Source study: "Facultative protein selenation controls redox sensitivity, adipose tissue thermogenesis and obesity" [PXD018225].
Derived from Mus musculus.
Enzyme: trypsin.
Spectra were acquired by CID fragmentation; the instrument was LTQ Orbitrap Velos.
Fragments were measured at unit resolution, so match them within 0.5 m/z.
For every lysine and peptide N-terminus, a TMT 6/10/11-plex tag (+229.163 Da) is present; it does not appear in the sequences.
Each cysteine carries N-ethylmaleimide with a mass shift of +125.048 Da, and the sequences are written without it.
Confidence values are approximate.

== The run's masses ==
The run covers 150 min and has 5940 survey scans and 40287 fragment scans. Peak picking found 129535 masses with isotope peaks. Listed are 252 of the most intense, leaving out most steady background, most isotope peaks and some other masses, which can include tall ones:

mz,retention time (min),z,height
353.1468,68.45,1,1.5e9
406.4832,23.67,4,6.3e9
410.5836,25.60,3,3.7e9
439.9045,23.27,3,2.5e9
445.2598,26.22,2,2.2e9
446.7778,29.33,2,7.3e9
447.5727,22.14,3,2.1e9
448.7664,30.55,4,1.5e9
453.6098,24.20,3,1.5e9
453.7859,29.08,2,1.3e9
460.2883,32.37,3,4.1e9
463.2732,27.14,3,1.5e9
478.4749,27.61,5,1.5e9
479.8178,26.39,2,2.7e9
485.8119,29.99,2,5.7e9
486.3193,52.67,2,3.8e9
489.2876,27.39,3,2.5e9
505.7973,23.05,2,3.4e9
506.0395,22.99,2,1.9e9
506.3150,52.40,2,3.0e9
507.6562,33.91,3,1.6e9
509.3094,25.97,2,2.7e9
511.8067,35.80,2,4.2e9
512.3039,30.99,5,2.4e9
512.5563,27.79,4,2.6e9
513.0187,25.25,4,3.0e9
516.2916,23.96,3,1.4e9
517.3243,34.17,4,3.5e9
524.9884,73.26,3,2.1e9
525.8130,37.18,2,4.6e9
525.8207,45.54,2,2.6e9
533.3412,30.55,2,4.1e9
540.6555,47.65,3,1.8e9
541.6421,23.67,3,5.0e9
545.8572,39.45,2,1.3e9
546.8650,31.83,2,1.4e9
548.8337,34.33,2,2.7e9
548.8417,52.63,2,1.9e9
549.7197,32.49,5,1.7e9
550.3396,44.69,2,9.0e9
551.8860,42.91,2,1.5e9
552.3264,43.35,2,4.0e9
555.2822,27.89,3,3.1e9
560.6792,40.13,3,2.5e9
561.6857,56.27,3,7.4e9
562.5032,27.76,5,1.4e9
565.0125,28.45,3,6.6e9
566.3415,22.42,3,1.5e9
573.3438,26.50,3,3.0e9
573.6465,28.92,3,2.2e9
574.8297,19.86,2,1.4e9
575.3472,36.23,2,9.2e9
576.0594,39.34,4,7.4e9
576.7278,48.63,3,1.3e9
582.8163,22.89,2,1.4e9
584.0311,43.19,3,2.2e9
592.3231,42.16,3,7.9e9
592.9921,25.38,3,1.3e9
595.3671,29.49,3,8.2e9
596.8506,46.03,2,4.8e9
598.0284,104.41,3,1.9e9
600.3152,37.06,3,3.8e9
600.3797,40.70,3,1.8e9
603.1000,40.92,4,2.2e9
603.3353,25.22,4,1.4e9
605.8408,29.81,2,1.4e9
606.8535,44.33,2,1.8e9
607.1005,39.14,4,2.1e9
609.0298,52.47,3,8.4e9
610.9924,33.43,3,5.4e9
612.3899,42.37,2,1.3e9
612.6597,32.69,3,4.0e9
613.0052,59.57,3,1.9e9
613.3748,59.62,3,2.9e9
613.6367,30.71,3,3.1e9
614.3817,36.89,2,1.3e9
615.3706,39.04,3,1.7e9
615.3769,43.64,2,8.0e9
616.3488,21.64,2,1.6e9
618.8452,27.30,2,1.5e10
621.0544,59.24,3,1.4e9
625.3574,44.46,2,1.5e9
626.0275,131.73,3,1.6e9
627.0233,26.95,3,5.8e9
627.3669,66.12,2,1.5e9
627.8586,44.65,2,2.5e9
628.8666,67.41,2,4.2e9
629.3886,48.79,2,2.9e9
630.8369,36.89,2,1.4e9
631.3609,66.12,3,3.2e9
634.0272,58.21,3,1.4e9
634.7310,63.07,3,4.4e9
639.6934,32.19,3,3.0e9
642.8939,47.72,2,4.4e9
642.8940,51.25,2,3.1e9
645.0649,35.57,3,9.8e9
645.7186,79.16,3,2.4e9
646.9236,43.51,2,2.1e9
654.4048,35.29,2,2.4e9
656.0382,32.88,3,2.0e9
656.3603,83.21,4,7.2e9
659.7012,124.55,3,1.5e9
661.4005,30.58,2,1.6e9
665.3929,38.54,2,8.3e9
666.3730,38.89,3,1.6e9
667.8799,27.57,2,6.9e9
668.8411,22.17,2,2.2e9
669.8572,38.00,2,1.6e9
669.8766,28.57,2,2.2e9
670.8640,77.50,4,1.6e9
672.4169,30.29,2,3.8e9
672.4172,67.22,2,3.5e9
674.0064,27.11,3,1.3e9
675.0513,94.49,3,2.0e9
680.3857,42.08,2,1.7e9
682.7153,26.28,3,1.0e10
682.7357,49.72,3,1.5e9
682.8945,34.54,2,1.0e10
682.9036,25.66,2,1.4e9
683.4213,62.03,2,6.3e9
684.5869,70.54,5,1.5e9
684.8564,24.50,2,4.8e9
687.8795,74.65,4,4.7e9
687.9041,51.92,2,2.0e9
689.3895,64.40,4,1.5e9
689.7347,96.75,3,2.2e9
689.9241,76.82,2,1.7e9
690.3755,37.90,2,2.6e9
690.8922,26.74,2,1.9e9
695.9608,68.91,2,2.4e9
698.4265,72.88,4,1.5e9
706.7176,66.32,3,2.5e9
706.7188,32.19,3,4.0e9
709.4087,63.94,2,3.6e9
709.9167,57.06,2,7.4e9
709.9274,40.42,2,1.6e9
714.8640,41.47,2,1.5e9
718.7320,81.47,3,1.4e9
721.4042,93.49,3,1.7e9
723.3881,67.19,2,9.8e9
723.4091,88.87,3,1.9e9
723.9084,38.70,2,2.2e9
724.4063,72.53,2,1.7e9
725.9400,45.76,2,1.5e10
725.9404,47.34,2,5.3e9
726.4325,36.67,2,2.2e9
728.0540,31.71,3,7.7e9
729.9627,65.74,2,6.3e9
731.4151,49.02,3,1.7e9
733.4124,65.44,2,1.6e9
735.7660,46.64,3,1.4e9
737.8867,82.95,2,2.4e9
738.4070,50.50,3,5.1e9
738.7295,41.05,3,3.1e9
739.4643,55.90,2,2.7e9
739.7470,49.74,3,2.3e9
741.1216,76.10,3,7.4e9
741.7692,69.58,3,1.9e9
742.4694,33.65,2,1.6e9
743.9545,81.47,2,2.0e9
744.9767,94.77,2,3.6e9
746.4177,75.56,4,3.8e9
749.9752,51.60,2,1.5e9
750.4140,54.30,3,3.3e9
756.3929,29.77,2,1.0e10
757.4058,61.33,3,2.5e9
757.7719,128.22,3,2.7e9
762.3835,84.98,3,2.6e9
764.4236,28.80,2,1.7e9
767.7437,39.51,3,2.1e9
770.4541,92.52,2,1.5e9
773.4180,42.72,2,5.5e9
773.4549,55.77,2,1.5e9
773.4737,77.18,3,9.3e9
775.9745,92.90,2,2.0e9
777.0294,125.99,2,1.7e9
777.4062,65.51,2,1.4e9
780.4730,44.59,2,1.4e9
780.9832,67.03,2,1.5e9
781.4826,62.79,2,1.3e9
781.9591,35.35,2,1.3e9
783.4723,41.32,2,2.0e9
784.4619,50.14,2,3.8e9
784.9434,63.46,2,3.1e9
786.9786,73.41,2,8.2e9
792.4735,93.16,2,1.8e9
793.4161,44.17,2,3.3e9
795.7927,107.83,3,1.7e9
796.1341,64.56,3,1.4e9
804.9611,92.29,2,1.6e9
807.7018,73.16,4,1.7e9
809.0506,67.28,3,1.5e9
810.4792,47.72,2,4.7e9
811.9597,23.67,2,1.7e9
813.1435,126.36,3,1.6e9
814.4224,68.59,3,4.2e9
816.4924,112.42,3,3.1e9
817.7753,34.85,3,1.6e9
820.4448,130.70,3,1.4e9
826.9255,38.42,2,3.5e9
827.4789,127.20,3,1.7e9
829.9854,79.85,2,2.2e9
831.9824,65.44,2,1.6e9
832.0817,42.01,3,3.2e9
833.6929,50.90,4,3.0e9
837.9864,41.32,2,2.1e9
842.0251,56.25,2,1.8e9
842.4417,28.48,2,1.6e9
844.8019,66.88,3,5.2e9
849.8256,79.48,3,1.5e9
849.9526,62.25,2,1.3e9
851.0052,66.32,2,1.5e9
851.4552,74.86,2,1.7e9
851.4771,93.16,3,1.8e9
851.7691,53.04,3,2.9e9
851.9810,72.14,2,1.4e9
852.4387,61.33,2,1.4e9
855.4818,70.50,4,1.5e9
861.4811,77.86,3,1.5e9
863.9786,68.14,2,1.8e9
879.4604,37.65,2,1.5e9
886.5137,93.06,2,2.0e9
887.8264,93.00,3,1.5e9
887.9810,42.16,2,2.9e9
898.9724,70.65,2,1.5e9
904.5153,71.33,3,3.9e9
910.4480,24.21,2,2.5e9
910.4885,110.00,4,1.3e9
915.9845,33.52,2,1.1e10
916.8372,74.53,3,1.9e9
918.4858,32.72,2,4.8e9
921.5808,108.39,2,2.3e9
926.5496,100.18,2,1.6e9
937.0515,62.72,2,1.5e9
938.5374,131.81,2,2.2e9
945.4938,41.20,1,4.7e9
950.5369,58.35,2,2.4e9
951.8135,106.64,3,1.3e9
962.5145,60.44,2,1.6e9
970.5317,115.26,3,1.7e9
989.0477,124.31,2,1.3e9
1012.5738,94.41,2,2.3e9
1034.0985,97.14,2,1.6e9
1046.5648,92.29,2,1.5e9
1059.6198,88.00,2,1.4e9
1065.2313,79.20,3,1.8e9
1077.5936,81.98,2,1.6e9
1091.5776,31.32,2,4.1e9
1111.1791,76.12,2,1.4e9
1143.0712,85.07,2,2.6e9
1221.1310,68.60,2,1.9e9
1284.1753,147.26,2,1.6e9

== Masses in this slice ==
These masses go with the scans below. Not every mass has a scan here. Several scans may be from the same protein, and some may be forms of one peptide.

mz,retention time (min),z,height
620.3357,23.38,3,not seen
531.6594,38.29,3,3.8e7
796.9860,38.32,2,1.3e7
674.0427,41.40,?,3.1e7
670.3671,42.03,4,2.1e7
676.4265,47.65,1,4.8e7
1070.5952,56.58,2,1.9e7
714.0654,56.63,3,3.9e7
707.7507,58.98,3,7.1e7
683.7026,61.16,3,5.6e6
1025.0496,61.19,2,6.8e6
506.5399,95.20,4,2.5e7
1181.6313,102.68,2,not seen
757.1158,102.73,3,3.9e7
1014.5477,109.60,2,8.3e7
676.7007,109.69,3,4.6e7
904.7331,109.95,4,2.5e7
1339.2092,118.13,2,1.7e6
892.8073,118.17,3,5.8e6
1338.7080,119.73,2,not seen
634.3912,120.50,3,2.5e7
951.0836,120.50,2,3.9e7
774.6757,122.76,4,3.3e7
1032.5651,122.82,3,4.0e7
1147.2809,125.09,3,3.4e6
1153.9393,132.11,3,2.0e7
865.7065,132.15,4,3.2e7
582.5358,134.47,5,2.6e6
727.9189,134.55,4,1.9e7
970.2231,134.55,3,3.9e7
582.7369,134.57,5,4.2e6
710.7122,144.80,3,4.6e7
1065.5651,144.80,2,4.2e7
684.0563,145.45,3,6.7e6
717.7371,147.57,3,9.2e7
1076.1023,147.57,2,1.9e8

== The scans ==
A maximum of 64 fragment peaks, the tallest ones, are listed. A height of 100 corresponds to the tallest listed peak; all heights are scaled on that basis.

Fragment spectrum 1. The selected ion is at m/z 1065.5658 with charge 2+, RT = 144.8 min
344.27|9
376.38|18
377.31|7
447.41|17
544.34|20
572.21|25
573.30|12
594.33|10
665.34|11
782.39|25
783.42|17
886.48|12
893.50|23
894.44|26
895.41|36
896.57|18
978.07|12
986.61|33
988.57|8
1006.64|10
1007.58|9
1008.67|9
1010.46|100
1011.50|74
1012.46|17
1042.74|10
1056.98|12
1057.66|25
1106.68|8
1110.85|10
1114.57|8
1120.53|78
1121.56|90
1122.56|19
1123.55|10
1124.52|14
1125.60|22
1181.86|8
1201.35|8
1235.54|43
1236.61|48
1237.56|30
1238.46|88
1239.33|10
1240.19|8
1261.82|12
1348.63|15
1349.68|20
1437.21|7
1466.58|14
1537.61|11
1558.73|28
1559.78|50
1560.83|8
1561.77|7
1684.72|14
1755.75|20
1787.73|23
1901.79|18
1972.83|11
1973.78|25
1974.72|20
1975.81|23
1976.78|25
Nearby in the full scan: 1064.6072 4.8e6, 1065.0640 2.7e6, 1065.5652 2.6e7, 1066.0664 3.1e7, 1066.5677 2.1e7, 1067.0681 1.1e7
Putative peptide: NCPLIDNICAFAK
Reliability: 0.99
Lower-ranked matches: none in contention
Protein: Long-chain-fatty-acid--CoA ligase 4 (Acsl4, Q9QUJ7)
Ion assignments: 1010.46 b6, 1120.53 y7, 1011.50 b6 13C, 1235.54 y8, 895.41 b5, 1558.73 y11, 894.44 y12^2, 572.21 b2, 782.39 b4, 893.50 y5, 544.34 a2, 896.57 b5 13C, 376.38 y1, 1348.63 y9, 1124.52 b7, 573.30 b2 13C, 665.34 y4, 594.33 y3, 1006.64 y6, 344.27 b1, 988.57 y6-H2O, 1106.68 b7-H2O

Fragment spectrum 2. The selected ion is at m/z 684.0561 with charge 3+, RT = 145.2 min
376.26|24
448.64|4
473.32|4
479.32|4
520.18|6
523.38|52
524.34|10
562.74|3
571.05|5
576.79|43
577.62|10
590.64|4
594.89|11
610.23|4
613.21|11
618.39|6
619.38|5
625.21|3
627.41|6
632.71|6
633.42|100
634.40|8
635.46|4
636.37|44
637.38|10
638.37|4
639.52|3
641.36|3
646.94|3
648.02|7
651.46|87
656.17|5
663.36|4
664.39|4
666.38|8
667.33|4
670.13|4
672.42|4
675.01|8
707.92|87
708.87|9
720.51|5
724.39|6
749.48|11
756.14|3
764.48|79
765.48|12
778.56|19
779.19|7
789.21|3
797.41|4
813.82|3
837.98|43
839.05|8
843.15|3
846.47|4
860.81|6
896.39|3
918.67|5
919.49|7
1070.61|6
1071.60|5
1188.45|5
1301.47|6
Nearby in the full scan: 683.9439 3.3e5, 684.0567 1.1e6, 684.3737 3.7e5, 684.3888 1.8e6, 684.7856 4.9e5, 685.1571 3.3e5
Putative peptide: GYDAPLCNLILFK
Reliability: 0.99
Lower-ranked matches: none in contention
Protein: Long-chain-fatty-acid--CoA ligase 4 (Acsl4, Q9QUJ7)
Ion assignments: 651.46 b9^2, 707.92 y9^2 or b10^2, 764.48 b11^2, 523.38 y2, 636.37 y3, 837.98 b12^2, 376.26 y1, 594.89 b8^2, 749.48 y4, 637.38 y3 13C, 524.34 y2 13C, 1188.45 b8, 846.47 b6

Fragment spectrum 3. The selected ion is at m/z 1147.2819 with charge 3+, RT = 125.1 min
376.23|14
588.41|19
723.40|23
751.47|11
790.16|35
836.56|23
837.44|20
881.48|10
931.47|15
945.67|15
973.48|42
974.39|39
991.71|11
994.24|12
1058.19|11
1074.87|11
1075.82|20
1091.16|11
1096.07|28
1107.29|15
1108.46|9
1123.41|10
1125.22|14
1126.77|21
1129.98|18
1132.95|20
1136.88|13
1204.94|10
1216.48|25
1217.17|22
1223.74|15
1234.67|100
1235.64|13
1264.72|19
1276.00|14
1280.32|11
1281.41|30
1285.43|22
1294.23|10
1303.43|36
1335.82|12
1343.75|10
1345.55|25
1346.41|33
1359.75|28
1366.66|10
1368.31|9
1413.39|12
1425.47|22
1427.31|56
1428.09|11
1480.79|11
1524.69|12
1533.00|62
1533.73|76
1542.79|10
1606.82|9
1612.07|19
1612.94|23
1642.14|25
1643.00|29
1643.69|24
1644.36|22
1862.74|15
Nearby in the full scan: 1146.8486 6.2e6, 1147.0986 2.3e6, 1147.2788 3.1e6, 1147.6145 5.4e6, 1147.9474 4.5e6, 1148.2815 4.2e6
Putative peptide: FSQMLHPIFEEASDVIKEEYPDK
Reliability: 0.90
Lower-ranked matches: none in contention
Protein: Endoplasmic reticulum resident protein 44 (Erp44, Q9D1Q6)
Ion assignments: 1533.00 b22^2, 973.48 b6, 790.16 y9^2, 1345.55 b19^2, 1216.48 b17^2, 723.40 b4, 836.56 b5, 588.41 y3, 931.47 b14^2, 376.23 y1, 751.47 y4, 1366.66 y7

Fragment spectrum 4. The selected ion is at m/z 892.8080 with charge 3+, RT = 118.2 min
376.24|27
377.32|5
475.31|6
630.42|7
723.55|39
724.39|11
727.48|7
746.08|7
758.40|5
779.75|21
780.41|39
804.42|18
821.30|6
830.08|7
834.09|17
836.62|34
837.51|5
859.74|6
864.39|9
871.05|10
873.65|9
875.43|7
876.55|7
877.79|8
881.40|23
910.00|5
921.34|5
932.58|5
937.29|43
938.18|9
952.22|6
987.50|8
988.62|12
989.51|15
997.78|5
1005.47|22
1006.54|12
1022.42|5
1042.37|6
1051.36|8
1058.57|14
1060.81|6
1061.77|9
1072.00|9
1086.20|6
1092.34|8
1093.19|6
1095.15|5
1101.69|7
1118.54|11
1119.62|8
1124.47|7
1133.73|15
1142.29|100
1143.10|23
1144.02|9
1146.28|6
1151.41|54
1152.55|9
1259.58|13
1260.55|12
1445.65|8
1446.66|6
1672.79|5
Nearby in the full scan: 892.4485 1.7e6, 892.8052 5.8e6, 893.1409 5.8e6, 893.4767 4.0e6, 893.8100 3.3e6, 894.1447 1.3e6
Putative peptide: ITENASDADLWLLNSCTVK
Reliability: 0.90
Lower-ranked matches: none in contention
Protein: Threonylcarbamoyladenosine tRNA methylthiotransferase (Cdkal1, Q91WE6)
Ion assignments: 1142.29 b18-H2O^2, 1151.41 b18^2, 937.29 b15^2, 723.55 b11^2, 836.62 b13^2, 376.24 y1, 1005.47 y6, 779.75 b12^2, 804.42 y4, 1259.58 b10, 1006.54 y6 13C, 1260.55 b10 13C, 1118.54 y7, 1445.65 b11, 1051.36 b16^2, 1119.62 y7 13C, 987.50 y6-H2O, 630.42 b10^2, 475.31 y2, 1446.66 b11 13C, 758.40 b5, 377.32 y1 13C

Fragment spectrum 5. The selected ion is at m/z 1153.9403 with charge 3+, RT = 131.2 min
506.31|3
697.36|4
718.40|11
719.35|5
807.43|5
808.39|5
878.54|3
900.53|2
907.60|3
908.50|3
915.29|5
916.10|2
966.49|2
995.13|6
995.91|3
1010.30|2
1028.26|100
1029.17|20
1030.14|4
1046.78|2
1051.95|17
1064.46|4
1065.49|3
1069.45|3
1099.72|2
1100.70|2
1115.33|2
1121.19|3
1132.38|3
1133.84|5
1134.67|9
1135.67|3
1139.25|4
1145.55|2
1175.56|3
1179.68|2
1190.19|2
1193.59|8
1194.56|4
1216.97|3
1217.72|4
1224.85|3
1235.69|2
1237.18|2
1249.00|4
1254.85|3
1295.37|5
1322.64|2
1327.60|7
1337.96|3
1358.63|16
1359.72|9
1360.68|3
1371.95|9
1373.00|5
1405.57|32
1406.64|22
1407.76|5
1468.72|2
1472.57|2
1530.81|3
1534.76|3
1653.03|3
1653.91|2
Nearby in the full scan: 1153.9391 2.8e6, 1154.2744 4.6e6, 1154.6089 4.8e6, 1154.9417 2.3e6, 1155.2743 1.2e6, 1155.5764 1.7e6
Putative peptide: YLWDASVEPDPEKIPSFPPDLGFPER
Reliability: 0.99
Lower-ranked matches: none in contention
Protein: NADH dehydrogenase [ubiquinone] 1 beta subcomplex subunit 7 (Ndufb7, Q9CR61)
Ion assignments: 1028.26 y16^2, 1405.57 b10, 1406.64 b10 13C, 1051.95 b14^2, 1358.63 y12, 718.40 y6, 1371.95 b20^2, 1359.72 y12 13C, 1193.59 b8, 995.13 b13^2, 807.43 b4, 719.35 y6 13C, 1194.56 b8 13C, 1064.46 b7, 878.54 b5, 1065.49 b7 13C, 506.31 b2, 1175.56 b8-H2O

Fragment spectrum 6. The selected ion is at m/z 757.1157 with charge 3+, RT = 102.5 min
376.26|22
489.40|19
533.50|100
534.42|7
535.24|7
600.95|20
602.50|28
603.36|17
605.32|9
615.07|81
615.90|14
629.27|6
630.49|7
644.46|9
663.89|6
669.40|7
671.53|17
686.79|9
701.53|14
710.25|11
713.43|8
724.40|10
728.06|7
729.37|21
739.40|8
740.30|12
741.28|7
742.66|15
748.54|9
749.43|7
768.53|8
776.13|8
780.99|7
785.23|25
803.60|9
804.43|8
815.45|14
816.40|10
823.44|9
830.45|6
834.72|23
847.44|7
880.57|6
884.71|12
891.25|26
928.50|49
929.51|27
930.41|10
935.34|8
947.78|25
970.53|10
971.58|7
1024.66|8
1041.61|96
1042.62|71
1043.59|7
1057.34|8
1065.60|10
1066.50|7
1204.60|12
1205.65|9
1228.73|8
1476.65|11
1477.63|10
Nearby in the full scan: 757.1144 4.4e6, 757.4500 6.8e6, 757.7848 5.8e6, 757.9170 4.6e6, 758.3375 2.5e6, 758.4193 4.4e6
Putative peptide: MMLPIIHYPNEVIIK
Reliability: 0.99
Lower-ranked matches: none in contention
Protein: NAD(P)H oxidoreductase RTN4IP1, mitochondrial (Rtn4ip1, Q924D0)
Ion assignments: 533.50 b7^2, 1041.61 y7, 615.07 b8^2, 1042.62 y7 13C, 928.50 b6, 602.50 y3, 929.51 b6 13C, 891.25 b13^2, 785.23 b11^2, 947.78 b14^2, 834.72 b12^2, 376.26 y1, 489.40 y2, 671.53 y9^2, 701.53 y4, 815.45 b5, 1204.60 y8, 1065.60 b7, 605.32 b3, 1205.65 y8 13C, 1228.73 b8, 1024.66 y7-NH3, 1066.50 b7 13C, 728.06 y10^2, 880.57 y13-H2O^2, 830.45 y5

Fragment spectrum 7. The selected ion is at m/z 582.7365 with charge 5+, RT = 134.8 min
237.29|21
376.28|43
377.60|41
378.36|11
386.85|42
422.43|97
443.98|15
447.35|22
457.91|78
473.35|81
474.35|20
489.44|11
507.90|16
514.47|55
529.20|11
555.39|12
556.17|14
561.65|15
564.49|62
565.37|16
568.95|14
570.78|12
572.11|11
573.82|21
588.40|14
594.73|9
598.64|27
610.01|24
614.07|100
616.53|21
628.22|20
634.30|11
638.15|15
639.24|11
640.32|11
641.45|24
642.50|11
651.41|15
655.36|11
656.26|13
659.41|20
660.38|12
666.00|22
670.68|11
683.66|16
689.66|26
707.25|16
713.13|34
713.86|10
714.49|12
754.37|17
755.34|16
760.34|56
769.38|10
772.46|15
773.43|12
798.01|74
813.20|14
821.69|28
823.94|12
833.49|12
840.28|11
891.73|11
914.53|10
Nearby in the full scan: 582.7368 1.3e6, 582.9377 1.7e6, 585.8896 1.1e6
Putative peptide: GAITSIAALDDPQSIVLQLGQDPK via the M+1 peak
Reliability: 0.98
Lower-ranked matches: none in contention
Protein: Endoglin (Eng, Q63961)
Ion assignments: 614.07 y9^2, 422.43 b7^2, 473.35 y2, 564.49 y8^2, 376.28 y1, 641.45 b5-H2O, 659.41 b5, 474.35 y2 13C, 772.46 b6, 588.40 y3, 891.73 b16^2, 642.50 b5-H2O 13C, 914.53 b8

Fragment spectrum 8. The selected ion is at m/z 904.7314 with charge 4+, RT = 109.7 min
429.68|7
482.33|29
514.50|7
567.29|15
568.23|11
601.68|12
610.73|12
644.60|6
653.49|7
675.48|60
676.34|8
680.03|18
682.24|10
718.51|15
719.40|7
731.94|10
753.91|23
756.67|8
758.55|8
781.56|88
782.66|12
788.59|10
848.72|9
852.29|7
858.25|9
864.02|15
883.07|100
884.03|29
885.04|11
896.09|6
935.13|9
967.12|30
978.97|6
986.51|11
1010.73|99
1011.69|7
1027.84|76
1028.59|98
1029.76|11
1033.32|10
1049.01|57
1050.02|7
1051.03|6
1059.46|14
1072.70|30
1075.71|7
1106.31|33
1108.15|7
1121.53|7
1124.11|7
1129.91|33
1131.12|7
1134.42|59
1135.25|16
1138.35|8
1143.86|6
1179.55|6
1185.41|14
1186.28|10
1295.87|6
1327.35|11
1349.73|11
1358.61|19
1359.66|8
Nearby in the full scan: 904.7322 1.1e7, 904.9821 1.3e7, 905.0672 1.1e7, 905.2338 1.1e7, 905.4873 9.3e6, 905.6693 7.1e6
Relative to scan 5, this peptide measures about 156.10 Da heavier. Shared peaks include scan 5's y6 and y12. Moved by the same mass, divided by the ion's charge: scan 5's b8 to 1349.73 (b9 here), b14^2 to 1129.91 (b15^2 here).
Putative peptide: RYLWDASVEPDPEKIPSFPPDLGFPER
Reliability: 0.90
Lower-ranked matches: none in contention
Protein: NADH dehydrogenase [ubiquinone] 1 beta subcomplex subunit 7 (Ndufb7, Q9CR61)
Ion assignments: 781.56 b11^2, 1027.84 y9, 675.48 b9^2, 1134.42 y18^2, 1129.91 b15^2, 967.12 b21^3, 1072.70 b24^3 or b14^2, 482.33 b5^2, 1358.61 y12, 680.03 y12^2 or y16-H2O^3, 718.51 y6, 864.02 b18^3, 610.73 y14^3 or b8^2, 1327.35 y22^2, 1349.73 b9, 848.72 b4, 756.67 y18^3, 1359.66 y12 13C, 719.40 y6 13C, 514.50 y9^2, 644.60 b3-H2O

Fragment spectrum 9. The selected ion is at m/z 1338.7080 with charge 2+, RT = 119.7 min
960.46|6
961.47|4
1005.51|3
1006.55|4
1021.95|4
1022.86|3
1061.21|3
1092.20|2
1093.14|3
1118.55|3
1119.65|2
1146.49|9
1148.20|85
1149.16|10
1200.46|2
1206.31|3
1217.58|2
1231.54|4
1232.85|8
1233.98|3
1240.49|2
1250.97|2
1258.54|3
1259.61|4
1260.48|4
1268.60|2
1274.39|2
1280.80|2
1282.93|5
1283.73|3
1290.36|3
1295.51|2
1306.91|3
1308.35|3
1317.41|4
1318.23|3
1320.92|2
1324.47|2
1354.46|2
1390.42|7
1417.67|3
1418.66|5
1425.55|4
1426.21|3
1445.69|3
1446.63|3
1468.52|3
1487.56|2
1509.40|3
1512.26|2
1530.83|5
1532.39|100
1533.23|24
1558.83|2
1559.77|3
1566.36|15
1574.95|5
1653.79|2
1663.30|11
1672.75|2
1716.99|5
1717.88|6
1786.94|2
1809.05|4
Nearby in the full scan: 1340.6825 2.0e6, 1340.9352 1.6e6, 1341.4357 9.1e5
Same neutral mass as scan 4, at another charge, but 2 min later. Shared peaks include scan 4's b10, b11, y6 and y7.
Putative peptide: ITENASDADLWLLNSCTVK
Reliability: 0.90
Lower-ranked matches: none in contention
Protein: Threonylcarbamoyladenosine tRNA methylthiotransferase (Cdkal1, Q91WE6)
Ion assignments: 1146.49 b9, 960.46 b7, 1717.88 y12 13C, 1716.99 y12, 1530.83 y10, 961.47 b7 13C, 1259.61 b10, 1260.48 b10 13C, 1005.51 y6, 1445.69 b11, 1118.55 y7, 1653.79 b13-H2O, 1558.83 b12, 1119.65 y7 13C

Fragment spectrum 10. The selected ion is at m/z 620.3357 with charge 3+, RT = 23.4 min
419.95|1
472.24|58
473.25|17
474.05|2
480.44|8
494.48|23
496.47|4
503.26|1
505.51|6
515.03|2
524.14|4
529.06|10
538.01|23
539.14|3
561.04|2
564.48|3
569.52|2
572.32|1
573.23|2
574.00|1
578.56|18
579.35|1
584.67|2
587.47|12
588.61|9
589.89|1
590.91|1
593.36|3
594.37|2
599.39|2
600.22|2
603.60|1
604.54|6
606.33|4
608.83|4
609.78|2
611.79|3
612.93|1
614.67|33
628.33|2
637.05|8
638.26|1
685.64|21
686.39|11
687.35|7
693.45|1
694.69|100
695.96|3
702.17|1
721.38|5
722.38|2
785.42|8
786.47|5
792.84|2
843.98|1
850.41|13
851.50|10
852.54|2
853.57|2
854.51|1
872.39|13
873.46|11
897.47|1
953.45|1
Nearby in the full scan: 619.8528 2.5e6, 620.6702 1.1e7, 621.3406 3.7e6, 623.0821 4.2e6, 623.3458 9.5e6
Putative peptide: TYVQEHSVVDPVTR
Reliability: 0.99
Lower-ranked matches: none in contention
Protein: PRELI domain containing protein 3B (Prelid3b, Q9CYY7)
Ion assignments: 694.69 b10^2, 472.24 y4, 614.67 prec-H2O^3, 494.48 b6^2, 538.01 b7^2, 473.25 y4 13C, 850.41 b5, 872.39 y8, 587.47 b8^2, 686.39 y6, 637.05 b9^2, 785.42 y7, 721.38 b4, 593.36 b3, 722.38 b4 13C

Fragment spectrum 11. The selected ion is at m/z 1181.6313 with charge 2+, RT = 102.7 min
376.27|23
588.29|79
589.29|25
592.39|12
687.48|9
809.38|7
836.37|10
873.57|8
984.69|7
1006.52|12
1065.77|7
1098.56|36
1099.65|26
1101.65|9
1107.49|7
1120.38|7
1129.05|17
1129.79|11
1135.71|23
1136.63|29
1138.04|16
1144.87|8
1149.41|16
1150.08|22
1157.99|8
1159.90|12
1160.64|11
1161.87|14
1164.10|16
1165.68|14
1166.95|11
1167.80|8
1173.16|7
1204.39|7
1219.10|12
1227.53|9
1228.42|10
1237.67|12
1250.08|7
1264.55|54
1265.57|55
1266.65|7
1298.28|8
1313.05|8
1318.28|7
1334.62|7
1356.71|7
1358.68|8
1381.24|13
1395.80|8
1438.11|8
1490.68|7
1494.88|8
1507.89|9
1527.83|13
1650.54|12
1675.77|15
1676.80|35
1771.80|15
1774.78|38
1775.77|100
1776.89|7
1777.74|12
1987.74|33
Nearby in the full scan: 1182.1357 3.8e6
Putative peptide: AFGSPFGLEEPQWVPDK
Reliability: 0.99
Lower-ranked matches: none in contention
Protein: Zinc finger FYVE domain-containing protein 21 (Zfyve21, Q8VCM3)
Ion assignments: 588.29 y3, 1264.55 b10, 1774.78 b14, 1098.56 y7, 1099.65 y7 13C, 589.29 y3 13C, 376.27 y1, 1675.77 b13, 1006.52 b8, 592.39 b4, 836.37 b6, 1227.53 y8, 687.48 y4, 873.57 y5, 1356.71 y9, 1107.49 a9

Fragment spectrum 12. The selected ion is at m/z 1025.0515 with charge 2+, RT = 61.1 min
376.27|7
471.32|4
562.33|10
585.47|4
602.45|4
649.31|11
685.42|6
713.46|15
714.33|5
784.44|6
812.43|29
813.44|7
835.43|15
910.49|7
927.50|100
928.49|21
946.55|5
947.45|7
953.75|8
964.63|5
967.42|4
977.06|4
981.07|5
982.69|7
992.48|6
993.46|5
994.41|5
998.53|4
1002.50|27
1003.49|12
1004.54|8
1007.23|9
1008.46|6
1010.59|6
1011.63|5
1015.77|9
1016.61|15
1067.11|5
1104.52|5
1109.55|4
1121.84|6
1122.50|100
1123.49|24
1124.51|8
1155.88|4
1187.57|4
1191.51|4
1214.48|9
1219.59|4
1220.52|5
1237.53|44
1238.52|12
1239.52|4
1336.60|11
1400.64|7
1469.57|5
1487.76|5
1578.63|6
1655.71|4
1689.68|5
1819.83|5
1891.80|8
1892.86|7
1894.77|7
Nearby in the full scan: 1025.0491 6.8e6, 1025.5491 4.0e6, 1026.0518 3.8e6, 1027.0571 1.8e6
Putative peptide: LQNQVN[Deamidated]GTEWSWK
Reliability: 0.99
Lower-ranked matches: none in contention
Protein: Exportin-1 (Xpo1, Q6P5F9)
Ion assignments: 1122.50 y7, 927.50 b6, 1237.53 y8, 812.43 b5, 1123.49 y7 13C, 928.49 b6 13C, 713.46 b4, 835.43 y4, 1238.52 y8 13C, 1336.60 y9, 649.31 y3, 562.33 y2, 1214.48 b9, 1015.77 prec-H2O^2, 1400.64 b10, 376.27 y1, 813.44 b5 13C, 910.49 b6-NH3, 947.45 y5-NH3, 784.44 a5, 1578.63 y11, 685.42 a4, 714.33 b4 13C, 1104.52 y7-H2O, 1689.68 y12-NH3, 946.55 y5-H2O, 1487.76 b11, 1220.52 y8-NH3, 964.63 y5, 1655.71 b12-H2O, 967.42 b7-NH3, 471.32 b2, 1219.59 y8-H2O

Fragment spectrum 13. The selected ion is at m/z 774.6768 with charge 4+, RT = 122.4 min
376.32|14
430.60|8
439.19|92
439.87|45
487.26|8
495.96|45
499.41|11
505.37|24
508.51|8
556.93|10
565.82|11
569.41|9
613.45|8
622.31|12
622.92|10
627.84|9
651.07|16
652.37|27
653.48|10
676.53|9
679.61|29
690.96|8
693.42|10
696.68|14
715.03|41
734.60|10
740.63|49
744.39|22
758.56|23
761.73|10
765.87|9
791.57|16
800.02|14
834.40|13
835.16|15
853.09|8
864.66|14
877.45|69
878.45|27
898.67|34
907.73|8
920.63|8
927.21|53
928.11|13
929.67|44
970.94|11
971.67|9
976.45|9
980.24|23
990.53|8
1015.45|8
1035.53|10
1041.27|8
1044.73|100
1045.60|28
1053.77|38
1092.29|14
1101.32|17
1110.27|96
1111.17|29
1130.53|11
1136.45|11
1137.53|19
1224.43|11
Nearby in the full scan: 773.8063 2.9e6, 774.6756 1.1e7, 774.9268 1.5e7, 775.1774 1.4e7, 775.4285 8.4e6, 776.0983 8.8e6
Putative peptide: GQETVGTLDLGGASTQITFLPQFEK
Reliability: 0.99
Lower-ranked matches: none in contention
Protein: Ectonucleoside triphosphate diphosphohydrolase 5 (Entpd5, Q9WUZ9)
Ion assignments: 1044.73 b19-H2O^2, 1110.27 b20^2, 439.19 y5^2, 877.45 y5, 927.21 y15^2, 740.63 y10^2, 495.96 y6^2, 929.67 b17^2, 715.03 b13^2, 1053.77 b19^2, 898.67 y14^2, 679.61 b12^2, 878.45 y5 13C, 652.37 y3, 505.37 y2, 980.24 b18^2, 758.56 b14^2, 744.39 b5, 1137.53 y7, 376.32 y1, 800.02 b15-H2O^2, 834.40 y12^2, 1130.53 b9, 970.94 b18-H2O^2, 653.48 y3 13C, 676.53 y9^2, 569.41 y7^2, 990.53 y6, 487.26 y2-H2O, 508.51 b8^2, 920.63 b17-H2O^2, 1015.45 b8, 1041.27 y17^2

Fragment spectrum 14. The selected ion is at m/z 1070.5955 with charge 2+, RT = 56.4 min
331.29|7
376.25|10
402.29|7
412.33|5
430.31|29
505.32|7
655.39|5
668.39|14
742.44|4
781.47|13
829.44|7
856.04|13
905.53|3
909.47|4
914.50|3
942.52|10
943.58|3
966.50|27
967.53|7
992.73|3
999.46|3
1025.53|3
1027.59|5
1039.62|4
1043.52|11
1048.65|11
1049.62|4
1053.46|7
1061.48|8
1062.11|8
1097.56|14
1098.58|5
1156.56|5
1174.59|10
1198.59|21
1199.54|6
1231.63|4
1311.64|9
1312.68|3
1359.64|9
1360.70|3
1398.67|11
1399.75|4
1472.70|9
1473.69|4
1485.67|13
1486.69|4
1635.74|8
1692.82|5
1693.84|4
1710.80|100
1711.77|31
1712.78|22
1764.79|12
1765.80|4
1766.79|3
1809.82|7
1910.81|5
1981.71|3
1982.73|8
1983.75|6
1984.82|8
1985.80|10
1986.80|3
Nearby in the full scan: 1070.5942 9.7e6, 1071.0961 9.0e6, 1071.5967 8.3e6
Putative peptide: TVPQSSLTMGQLYEK
Reliability: 0.99
Lower-ranked matches: none in contention
Protein: Gamma-aminobutyric acid receptor-associated protein-like 2 (Gabarapl2, P60521)
Ion assignments: 1710.80 y13, 1711.77 y13 13C, 430.31 b2, 966.50 y6, 1198.59 y8, 1097.56 y7, 668.39 y3, 1485.67 y11, 856.04 y13^2, 781.47 y4, 1764.79 b14, 1043.52 b8, 1398.67 y10, 1174.59 b9, 376.25 y1, 942.52 b7, 1311.64 y9, 1359.64 b11, 1472.70 b12, 1635.74 b13, 1061.48 prec-H2O^2, 505.32 y2, 331.29 b1, 829.44 b6, 402.29 a2, 967.53 y6 13C, 1809.82 y14, 1199.54 y8 13C, 655.39 b4, 412.33 b2-H2O, 1098.58 y7 13C, 1156.56 b9-H2O, 1692.82 y13-H2O, 1399.75 y10 13C, 1765.80 b14 13C, 742.44 b5, 1486.69 y11 13C, 1231.63 b10, 1473.69 b12 13C, 909.47 y5, 1360.70 b11 13C, 905.53 y14^2, 943.58 b7 13C, 1025.53 b8-H2O, 914.50 a7, 1312.68 y9 13C

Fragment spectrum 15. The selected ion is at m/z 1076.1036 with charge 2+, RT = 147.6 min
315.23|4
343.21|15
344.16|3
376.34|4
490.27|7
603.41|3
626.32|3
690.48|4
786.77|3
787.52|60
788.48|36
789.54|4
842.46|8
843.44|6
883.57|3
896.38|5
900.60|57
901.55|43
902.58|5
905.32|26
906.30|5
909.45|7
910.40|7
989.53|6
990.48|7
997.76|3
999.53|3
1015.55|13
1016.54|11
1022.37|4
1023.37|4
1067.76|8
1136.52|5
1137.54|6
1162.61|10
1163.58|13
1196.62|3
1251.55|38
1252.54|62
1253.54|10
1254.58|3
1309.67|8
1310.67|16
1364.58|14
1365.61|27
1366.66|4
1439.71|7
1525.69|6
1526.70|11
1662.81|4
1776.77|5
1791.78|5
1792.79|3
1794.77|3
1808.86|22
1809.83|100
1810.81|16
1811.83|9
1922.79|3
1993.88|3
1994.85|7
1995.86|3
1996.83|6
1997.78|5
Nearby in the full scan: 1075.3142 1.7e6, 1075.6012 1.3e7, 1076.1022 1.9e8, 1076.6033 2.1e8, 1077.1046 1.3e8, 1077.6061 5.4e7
Putative peptide: IPWSEFFDLPSLNK
Reliability: 0.99
Lower-ranked matches: none in contention
Protein: GDP-fucose protein O-fucosyltransferase 2 (Pofut2, Q8VHI3)
Ion assignments: 787.52 y5, 900.60 y6, 1251.55 b8, 788.48 y5 13C, 905.32 y13^2, 1808.86 y13, 343.21 b1, 1364.58 b9, 1015.55 y7, 1162.61 y8, 1309.67 y9, 1067.76 prec-NH3^2, 842.46 b5, 490.27 y2, 989.53 b6, 1525.69 y11, 1136.52 b7, 1791.78 y13-NH3, 690.48 y4, 376.34 y1, 315.23 a1, 626.32 b3, 1792.79 y13-NH3 13C, 883.57 y6-NH3, 603.41 y3

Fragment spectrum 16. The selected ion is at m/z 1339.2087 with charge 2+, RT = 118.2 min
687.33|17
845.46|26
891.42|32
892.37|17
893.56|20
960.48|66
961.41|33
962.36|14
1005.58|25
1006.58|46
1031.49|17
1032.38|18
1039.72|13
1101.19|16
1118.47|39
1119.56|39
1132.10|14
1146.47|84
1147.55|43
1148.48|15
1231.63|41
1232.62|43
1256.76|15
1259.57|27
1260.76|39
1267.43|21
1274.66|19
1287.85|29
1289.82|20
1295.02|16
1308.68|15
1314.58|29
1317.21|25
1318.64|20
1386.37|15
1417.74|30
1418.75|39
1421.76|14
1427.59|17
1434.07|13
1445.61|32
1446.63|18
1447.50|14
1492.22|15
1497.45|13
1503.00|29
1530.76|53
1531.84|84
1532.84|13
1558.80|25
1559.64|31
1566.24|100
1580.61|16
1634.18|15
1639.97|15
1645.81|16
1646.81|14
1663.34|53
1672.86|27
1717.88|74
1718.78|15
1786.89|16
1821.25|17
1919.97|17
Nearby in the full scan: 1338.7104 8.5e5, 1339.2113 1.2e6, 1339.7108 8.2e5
Relative to scan 9, the neutral mass is about 1.00 Da heavier. Shared peaks include that scan's b7, b9, b10, b11 and b12.
Putative peptide: ITENASDADLWLLN[Deamidated]SCTVK
Reliability: 0.85
Lower-ranked matches: ITENASDADLWLLNSCTVK via the M+1 peak (confidence 0.05)
Protein: Threonylcarbamoyladenosine tRNA methylthiotransferase (Cdkal1, Q91WE6)
Ion assignments, assuming the first: 1146.47 b9, 1531.84 y10, 1717.88 y12, 960.48 b7, 1006.58 y6, 1232.62 y8, 1147.55 b9 13C, 1418.75 y9, 961.41 b7 13C, 891.42 y5, 1445.61 b11, 1259.57 b10, 845.46 b6, 1558.80 b12, 1446.63 b11 13C, 1919.97 y14, 892.37 y5 13C, 1427.59 b11-H2O, 1031.49 b8, 687.33 b4, 1786.89 b14, 1718.78 y12 13C, 1646.81 y11, 1532.84 y10 13C

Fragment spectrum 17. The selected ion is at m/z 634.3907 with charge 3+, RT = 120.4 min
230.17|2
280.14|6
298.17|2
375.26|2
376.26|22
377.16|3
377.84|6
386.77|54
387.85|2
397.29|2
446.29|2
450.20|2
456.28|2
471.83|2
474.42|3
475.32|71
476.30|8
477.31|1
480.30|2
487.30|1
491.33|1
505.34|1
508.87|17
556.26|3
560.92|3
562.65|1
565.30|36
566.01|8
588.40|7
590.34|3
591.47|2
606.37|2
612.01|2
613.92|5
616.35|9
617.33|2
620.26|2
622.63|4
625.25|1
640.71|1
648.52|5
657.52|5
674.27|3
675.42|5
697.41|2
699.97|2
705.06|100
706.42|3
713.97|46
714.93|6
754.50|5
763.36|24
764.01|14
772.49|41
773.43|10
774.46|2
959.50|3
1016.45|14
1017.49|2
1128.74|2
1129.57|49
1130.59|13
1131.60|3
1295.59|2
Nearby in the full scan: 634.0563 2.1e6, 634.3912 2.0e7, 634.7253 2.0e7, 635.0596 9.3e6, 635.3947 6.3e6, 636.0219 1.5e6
Putative peptide: LLSTEWGLPSIVK
Reliability: 0.99
Lower-ranked matches: none in contention
Protein: PRELI domain containing protein 3B (Prelid3b, Q9CYY7)
Ion assignments: 705.06 b11-H2O^2, 475.32 y2, 386.77 y5^2, 1129.57 b8, 713.97 b11^2, 772.49 y5, 565.30 b8^2 or y8^2, 763.36 b12^2, 376.26 y1, 508.87 b7^2, 1016.45 b7, 1130.59 b8 13C, 616.35 a4, 476.30 y2 13C, 588.40 y3, 675.42 y4, 648.52 b10-H2O^2, 613.92 b9^2, 959.50 b6, 377.16 y1 13C, 1017.49 b7 13C, 480.30 b6^2, 456.28 b2, 1128.74 y8

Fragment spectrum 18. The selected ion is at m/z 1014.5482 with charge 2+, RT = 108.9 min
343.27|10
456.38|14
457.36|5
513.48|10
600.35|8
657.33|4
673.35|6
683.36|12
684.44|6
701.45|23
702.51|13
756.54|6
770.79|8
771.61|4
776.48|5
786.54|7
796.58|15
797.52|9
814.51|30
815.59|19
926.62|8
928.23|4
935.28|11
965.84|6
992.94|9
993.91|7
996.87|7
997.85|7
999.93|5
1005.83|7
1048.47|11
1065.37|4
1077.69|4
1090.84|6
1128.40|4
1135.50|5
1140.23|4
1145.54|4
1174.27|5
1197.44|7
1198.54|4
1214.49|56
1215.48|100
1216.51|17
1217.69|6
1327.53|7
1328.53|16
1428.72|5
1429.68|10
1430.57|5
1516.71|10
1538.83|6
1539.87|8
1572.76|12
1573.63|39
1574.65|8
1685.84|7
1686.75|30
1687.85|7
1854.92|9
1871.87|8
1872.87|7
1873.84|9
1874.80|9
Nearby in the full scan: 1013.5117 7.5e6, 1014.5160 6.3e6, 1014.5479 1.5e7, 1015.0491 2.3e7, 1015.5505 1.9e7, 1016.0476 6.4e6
Putative peptide: LLGSTIPLCSAQWER
Reliability: 0.99
Lower-ranked matches: none in contention
Protein: Carnitine O-palmitoyltransferase 1, liver isoform (Cpt1a, P97742)
Ion assignments: 1214.49 y9, 814.51 b6, 701.45 b5, 815.59 b6 13C, 796.58 b6-H2O, 456.38 b2, 702.51 b5 13C, 1572.76 y13, 683.36 b5-H2O, 513.48 b3, 343.27 b1, 797.52 b6-H2O 13C, 786.54 a6, 1327.53 y10, 1685.84 y14, 673.35 a5, 1538.83 b12, 1428.72 y11, 457.36 b2 13C, 776.48 y6

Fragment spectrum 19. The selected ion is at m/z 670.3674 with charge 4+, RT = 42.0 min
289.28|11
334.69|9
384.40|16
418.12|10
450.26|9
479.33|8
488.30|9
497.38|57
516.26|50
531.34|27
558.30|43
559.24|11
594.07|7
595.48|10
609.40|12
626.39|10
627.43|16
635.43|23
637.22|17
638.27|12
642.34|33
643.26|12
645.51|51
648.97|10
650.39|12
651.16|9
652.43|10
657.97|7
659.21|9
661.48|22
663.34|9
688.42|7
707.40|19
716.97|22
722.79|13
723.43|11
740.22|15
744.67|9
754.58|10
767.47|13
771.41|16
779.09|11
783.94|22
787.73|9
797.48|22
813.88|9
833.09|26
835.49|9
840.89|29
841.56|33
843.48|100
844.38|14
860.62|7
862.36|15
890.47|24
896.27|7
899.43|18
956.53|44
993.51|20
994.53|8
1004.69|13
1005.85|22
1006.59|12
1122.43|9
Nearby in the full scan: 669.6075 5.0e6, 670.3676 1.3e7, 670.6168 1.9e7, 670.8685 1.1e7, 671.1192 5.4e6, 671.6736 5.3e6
Putative peptide: VTGAICVNSKEPEVHLENR
Reliability: 0.99
Lower-ranked matches: none in contention
Protein: Angiopoietin-related protein 2 (Angptl2, Q9R045)
Ion assignments: 843.48 b11^2, 497.38 y8^2, 956.53 b13^2, 558.30 b4, 840.89 y12^2, 531.34 y4, 890.47 y13^2, 783.94 y11^2, 993.51 y8, 899.43 b6, 384.40 y6^2, 767.47 y6, 1004.69 y14^2, 650.39 y5-H2O, 289.28 y2, 559.24 b4 13C, 779.09 b10^2, 418.12 y3, 334.69 y5^2, 1122.43 y9 or b16-H2O^2, 994.53 y8 13C, 896.27 y7, 594.07 y13^3

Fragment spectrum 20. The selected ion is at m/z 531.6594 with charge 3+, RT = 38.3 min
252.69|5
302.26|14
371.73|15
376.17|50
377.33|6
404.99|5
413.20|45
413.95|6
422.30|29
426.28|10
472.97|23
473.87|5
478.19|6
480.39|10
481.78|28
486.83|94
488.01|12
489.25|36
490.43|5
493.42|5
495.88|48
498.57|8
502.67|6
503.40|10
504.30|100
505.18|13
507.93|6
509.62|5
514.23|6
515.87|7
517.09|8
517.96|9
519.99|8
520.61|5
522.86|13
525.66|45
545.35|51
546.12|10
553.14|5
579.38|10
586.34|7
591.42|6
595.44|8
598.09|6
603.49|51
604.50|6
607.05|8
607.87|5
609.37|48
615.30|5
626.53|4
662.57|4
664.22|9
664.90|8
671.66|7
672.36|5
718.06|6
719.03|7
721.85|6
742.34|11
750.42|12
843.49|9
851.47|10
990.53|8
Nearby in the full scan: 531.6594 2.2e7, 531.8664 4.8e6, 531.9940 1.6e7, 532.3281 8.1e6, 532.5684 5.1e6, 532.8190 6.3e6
Putative peptide: IHVYTFVQK
Reliability: 0.99
Lower-ranked matches: none in contention
Protein: Ectonucleoside triphosphate diphosphohydrolase 5 (Entpd5, Q9WUZ9)
Ion assignments: 504.30 y2, 486.83 b6-H2O^2, 603.49 y3, 545.35 b7^2, 376.17 y1, 495.88 b6^2, 609.37 b8^2, 413.20 b5-H2O^2, 525.66 prec-H2O^3, 422.30 b5^2, 371.73 b4^2, 302.26 y3^2, 505.18 y2 13C, 750.42 y4, 742.34 b4, 480.39 b2, 579.38 b3, 426.28 y5^2, 851.47 y5, 843.49 b5, 990.53 b6, 586.34 y3-NH3, 507.93 y6^2, 377.33 y1 13C, 604.50 y3 13C, 252.69 y2^2

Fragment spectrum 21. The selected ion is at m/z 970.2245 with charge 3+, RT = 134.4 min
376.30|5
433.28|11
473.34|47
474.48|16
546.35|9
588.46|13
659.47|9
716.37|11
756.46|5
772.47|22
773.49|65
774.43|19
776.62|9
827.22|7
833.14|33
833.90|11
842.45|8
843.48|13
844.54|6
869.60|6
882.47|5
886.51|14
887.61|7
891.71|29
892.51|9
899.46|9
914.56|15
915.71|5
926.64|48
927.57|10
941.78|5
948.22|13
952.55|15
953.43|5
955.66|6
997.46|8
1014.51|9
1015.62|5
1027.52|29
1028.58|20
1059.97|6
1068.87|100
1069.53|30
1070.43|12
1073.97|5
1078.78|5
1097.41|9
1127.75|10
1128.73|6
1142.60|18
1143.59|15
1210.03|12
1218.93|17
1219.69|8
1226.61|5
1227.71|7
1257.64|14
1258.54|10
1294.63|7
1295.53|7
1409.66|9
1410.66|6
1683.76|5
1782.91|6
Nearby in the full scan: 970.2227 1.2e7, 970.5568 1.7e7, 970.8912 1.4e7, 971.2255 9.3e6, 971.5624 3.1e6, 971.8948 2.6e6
Putative peptide: GAITSIAALDDPQSIVLQLGQDPK
Reliability: 0.99
Lower-ranked matches: none in contention
Protein: Endoglin (Eng, Q63961)
Ion assignments: 773.49 y5, 473.34 y2, 833.14 b15-H2O^2, 1069.53 y18^2, 1027.52 b9, 891.71 b16^2, 772.47 b6, 1028.58 b9 13C, 774.43 y5 13C, 1142.60 b10, 1218.93 b22^2, 474.48 y2 13C, 914.56 b8, 1143.59 b10 13C, 886.51 y6, 1257.64 b11, 843.48 b7, 588.46 y3, 948.22 b17^2, 716.37 y4, 1258.54 b11 13C, 1127.75 y8, 1014.51 y7, 659.47 b5, 1097.41 b20^2, 776.62 b14-H2O^2, 842.45 b15^2, 997.46 y7-NH3, 887.61 y6 13C, 844.54 b7 13C, 1128.73 y8 13C, 869.60 y6-NH3, 376.30 y1, 915.71 b8 13C, 882.47 b16-H2O^2, 1015.62 y7 13C, 1226.61 y9, 941.78 y15^2, 756.46 y5-NH3

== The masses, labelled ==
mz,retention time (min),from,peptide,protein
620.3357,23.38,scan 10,TYVQEHSVVDPVTR,Prelid3b
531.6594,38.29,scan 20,IHVYTFVQK,Entpd5
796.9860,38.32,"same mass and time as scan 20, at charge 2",IHVYTFVQK,Entpd5
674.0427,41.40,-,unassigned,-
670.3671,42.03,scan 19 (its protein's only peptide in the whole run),VTGAICVNSKEPEVHLENR,Angptl2 (rests on one peptide)
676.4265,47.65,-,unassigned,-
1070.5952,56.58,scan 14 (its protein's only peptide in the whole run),TVPQSSLTMGQLYEK,Gabarapl2 (rests on one peptide)
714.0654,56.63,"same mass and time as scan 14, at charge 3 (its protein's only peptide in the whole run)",TVPQSSLTMGQLYEK,Gabarapl2 (rests on one peptide)
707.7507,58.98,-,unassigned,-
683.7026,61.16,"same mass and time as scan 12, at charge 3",LQNQVN[Deamidated]GTEWSWK,Xpo1
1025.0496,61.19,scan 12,LQNQVN[Deamidated]GTEWSWK,Xpo1
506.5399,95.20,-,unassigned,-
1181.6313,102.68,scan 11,AFGSPFGLEEPQWVPDK,Zfyve21
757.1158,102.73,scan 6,MMLPIIHYPNEVIIK,Rtn4ip1
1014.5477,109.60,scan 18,LLGSTIPLCSAQWER,Cpt1a
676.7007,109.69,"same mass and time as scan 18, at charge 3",LLGSTIPLCSAQWER,Cpt1a
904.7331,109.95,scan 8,RYLWDASVEPDPEKIPSFPPDLGFPER,Ndufb7
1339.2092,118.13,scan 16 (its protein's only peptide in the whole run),ITENASDADLWLLN[Deamidated]SCTVK,Cdkal1 (rests on one peptide)
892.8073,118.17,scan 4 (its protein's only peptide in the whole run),ITENASDADLWLLNSCTVK,Cdkal1 (rests on one peptide)
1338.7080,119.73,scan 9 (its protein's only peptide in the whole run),ITENASDADLWLLNSCTVK,Cdkal1 (rests on one peptide)
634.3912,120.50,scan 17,LLSTEWGLPSIVK,Prelid3b
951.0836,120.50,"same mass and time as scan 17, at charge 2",LLSTEWGLPSIVK,Prelid3b
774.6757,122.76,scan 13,GQETVGTLDLGGASTQITFLPQFEK,Entpd5
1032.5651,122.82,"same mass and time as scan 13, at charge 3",GQETVGTLDLGGASTQITFLPQFEK,Entpd5
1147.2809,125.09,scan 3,FSQMLHPIFEEASDVIKEEYPDK,Erp44
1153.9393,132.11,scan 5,YLWDASVEPDPEKIPSFPPDLGFPER,Ndufb7
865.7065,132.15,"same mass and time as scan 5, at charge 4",YLWDASVEPDPEKIPSFPPDLGFPER,Ndufb7
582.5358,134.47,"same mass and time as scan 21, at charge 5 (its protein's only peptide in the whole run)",GAITSIAALDDPQSIVLQLGQDPK,Eng (rests on one peptide)
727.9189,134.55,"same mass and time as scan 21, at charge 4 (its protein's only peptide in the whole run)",GAITSIAALDDPQSIVLQLGQDPK,Eng (rests on one peptide)
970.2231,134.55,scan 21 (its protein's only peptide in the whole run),GAITSIAALDDPQSIVLQLGQDPK,Eng (rests on one peptide)
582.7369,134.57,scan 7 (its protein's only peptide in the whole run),GAITSIAALDDPQSIVLQLGQDPK via the M+1 peak,Eng (rests on one peptide)
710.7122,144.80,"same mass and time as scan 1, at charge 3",NCPLIDNICAFAK,Acsl4
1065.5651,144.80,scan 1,NCPLIDNICAFAK,Acsl4
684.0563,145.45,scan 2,GYDAPLCNLILFK,Acsl4
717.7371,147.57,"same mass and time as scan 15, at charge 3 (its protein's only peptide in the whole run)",IPWSEFFDLPSLNK,Pofut2 (rests on one peptide)
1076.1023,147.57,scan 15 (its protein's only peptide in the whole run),IPWSEFFDLPSLNK,Pofut2 (rests on one peptide)

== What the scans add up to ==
- Scans 1 and 2: 2 peptides of Long-chain-fatty-acid--CoA ligase 4 (Acsl4, Q9QUJ7). These scans cover residues 414-426 and 594-606 of its 711 residues.
- Scans 5 and 8: 2 peptides of NADH dehydrogenase [ubiquinone] 1 beta subcomplex subunit 7 (Ndufb7, Q9CR61). These scans cover residues 8-34 of its 137 residues.
- Scans 10 and 17: 2 peptides of PRELI domain containing protein 3B (Prelid3b, Q9CYY7). These scans cover residues 54-66 and 76-89 of its 195 residues.
- Scans 13 and 20: 2 peptides of Ectonucleoside triphosphate diphosphohydrolase 5 (Entpd5, Q9WUZ9). These scans cover residues 61-69 and 190-214 of its 427 residues.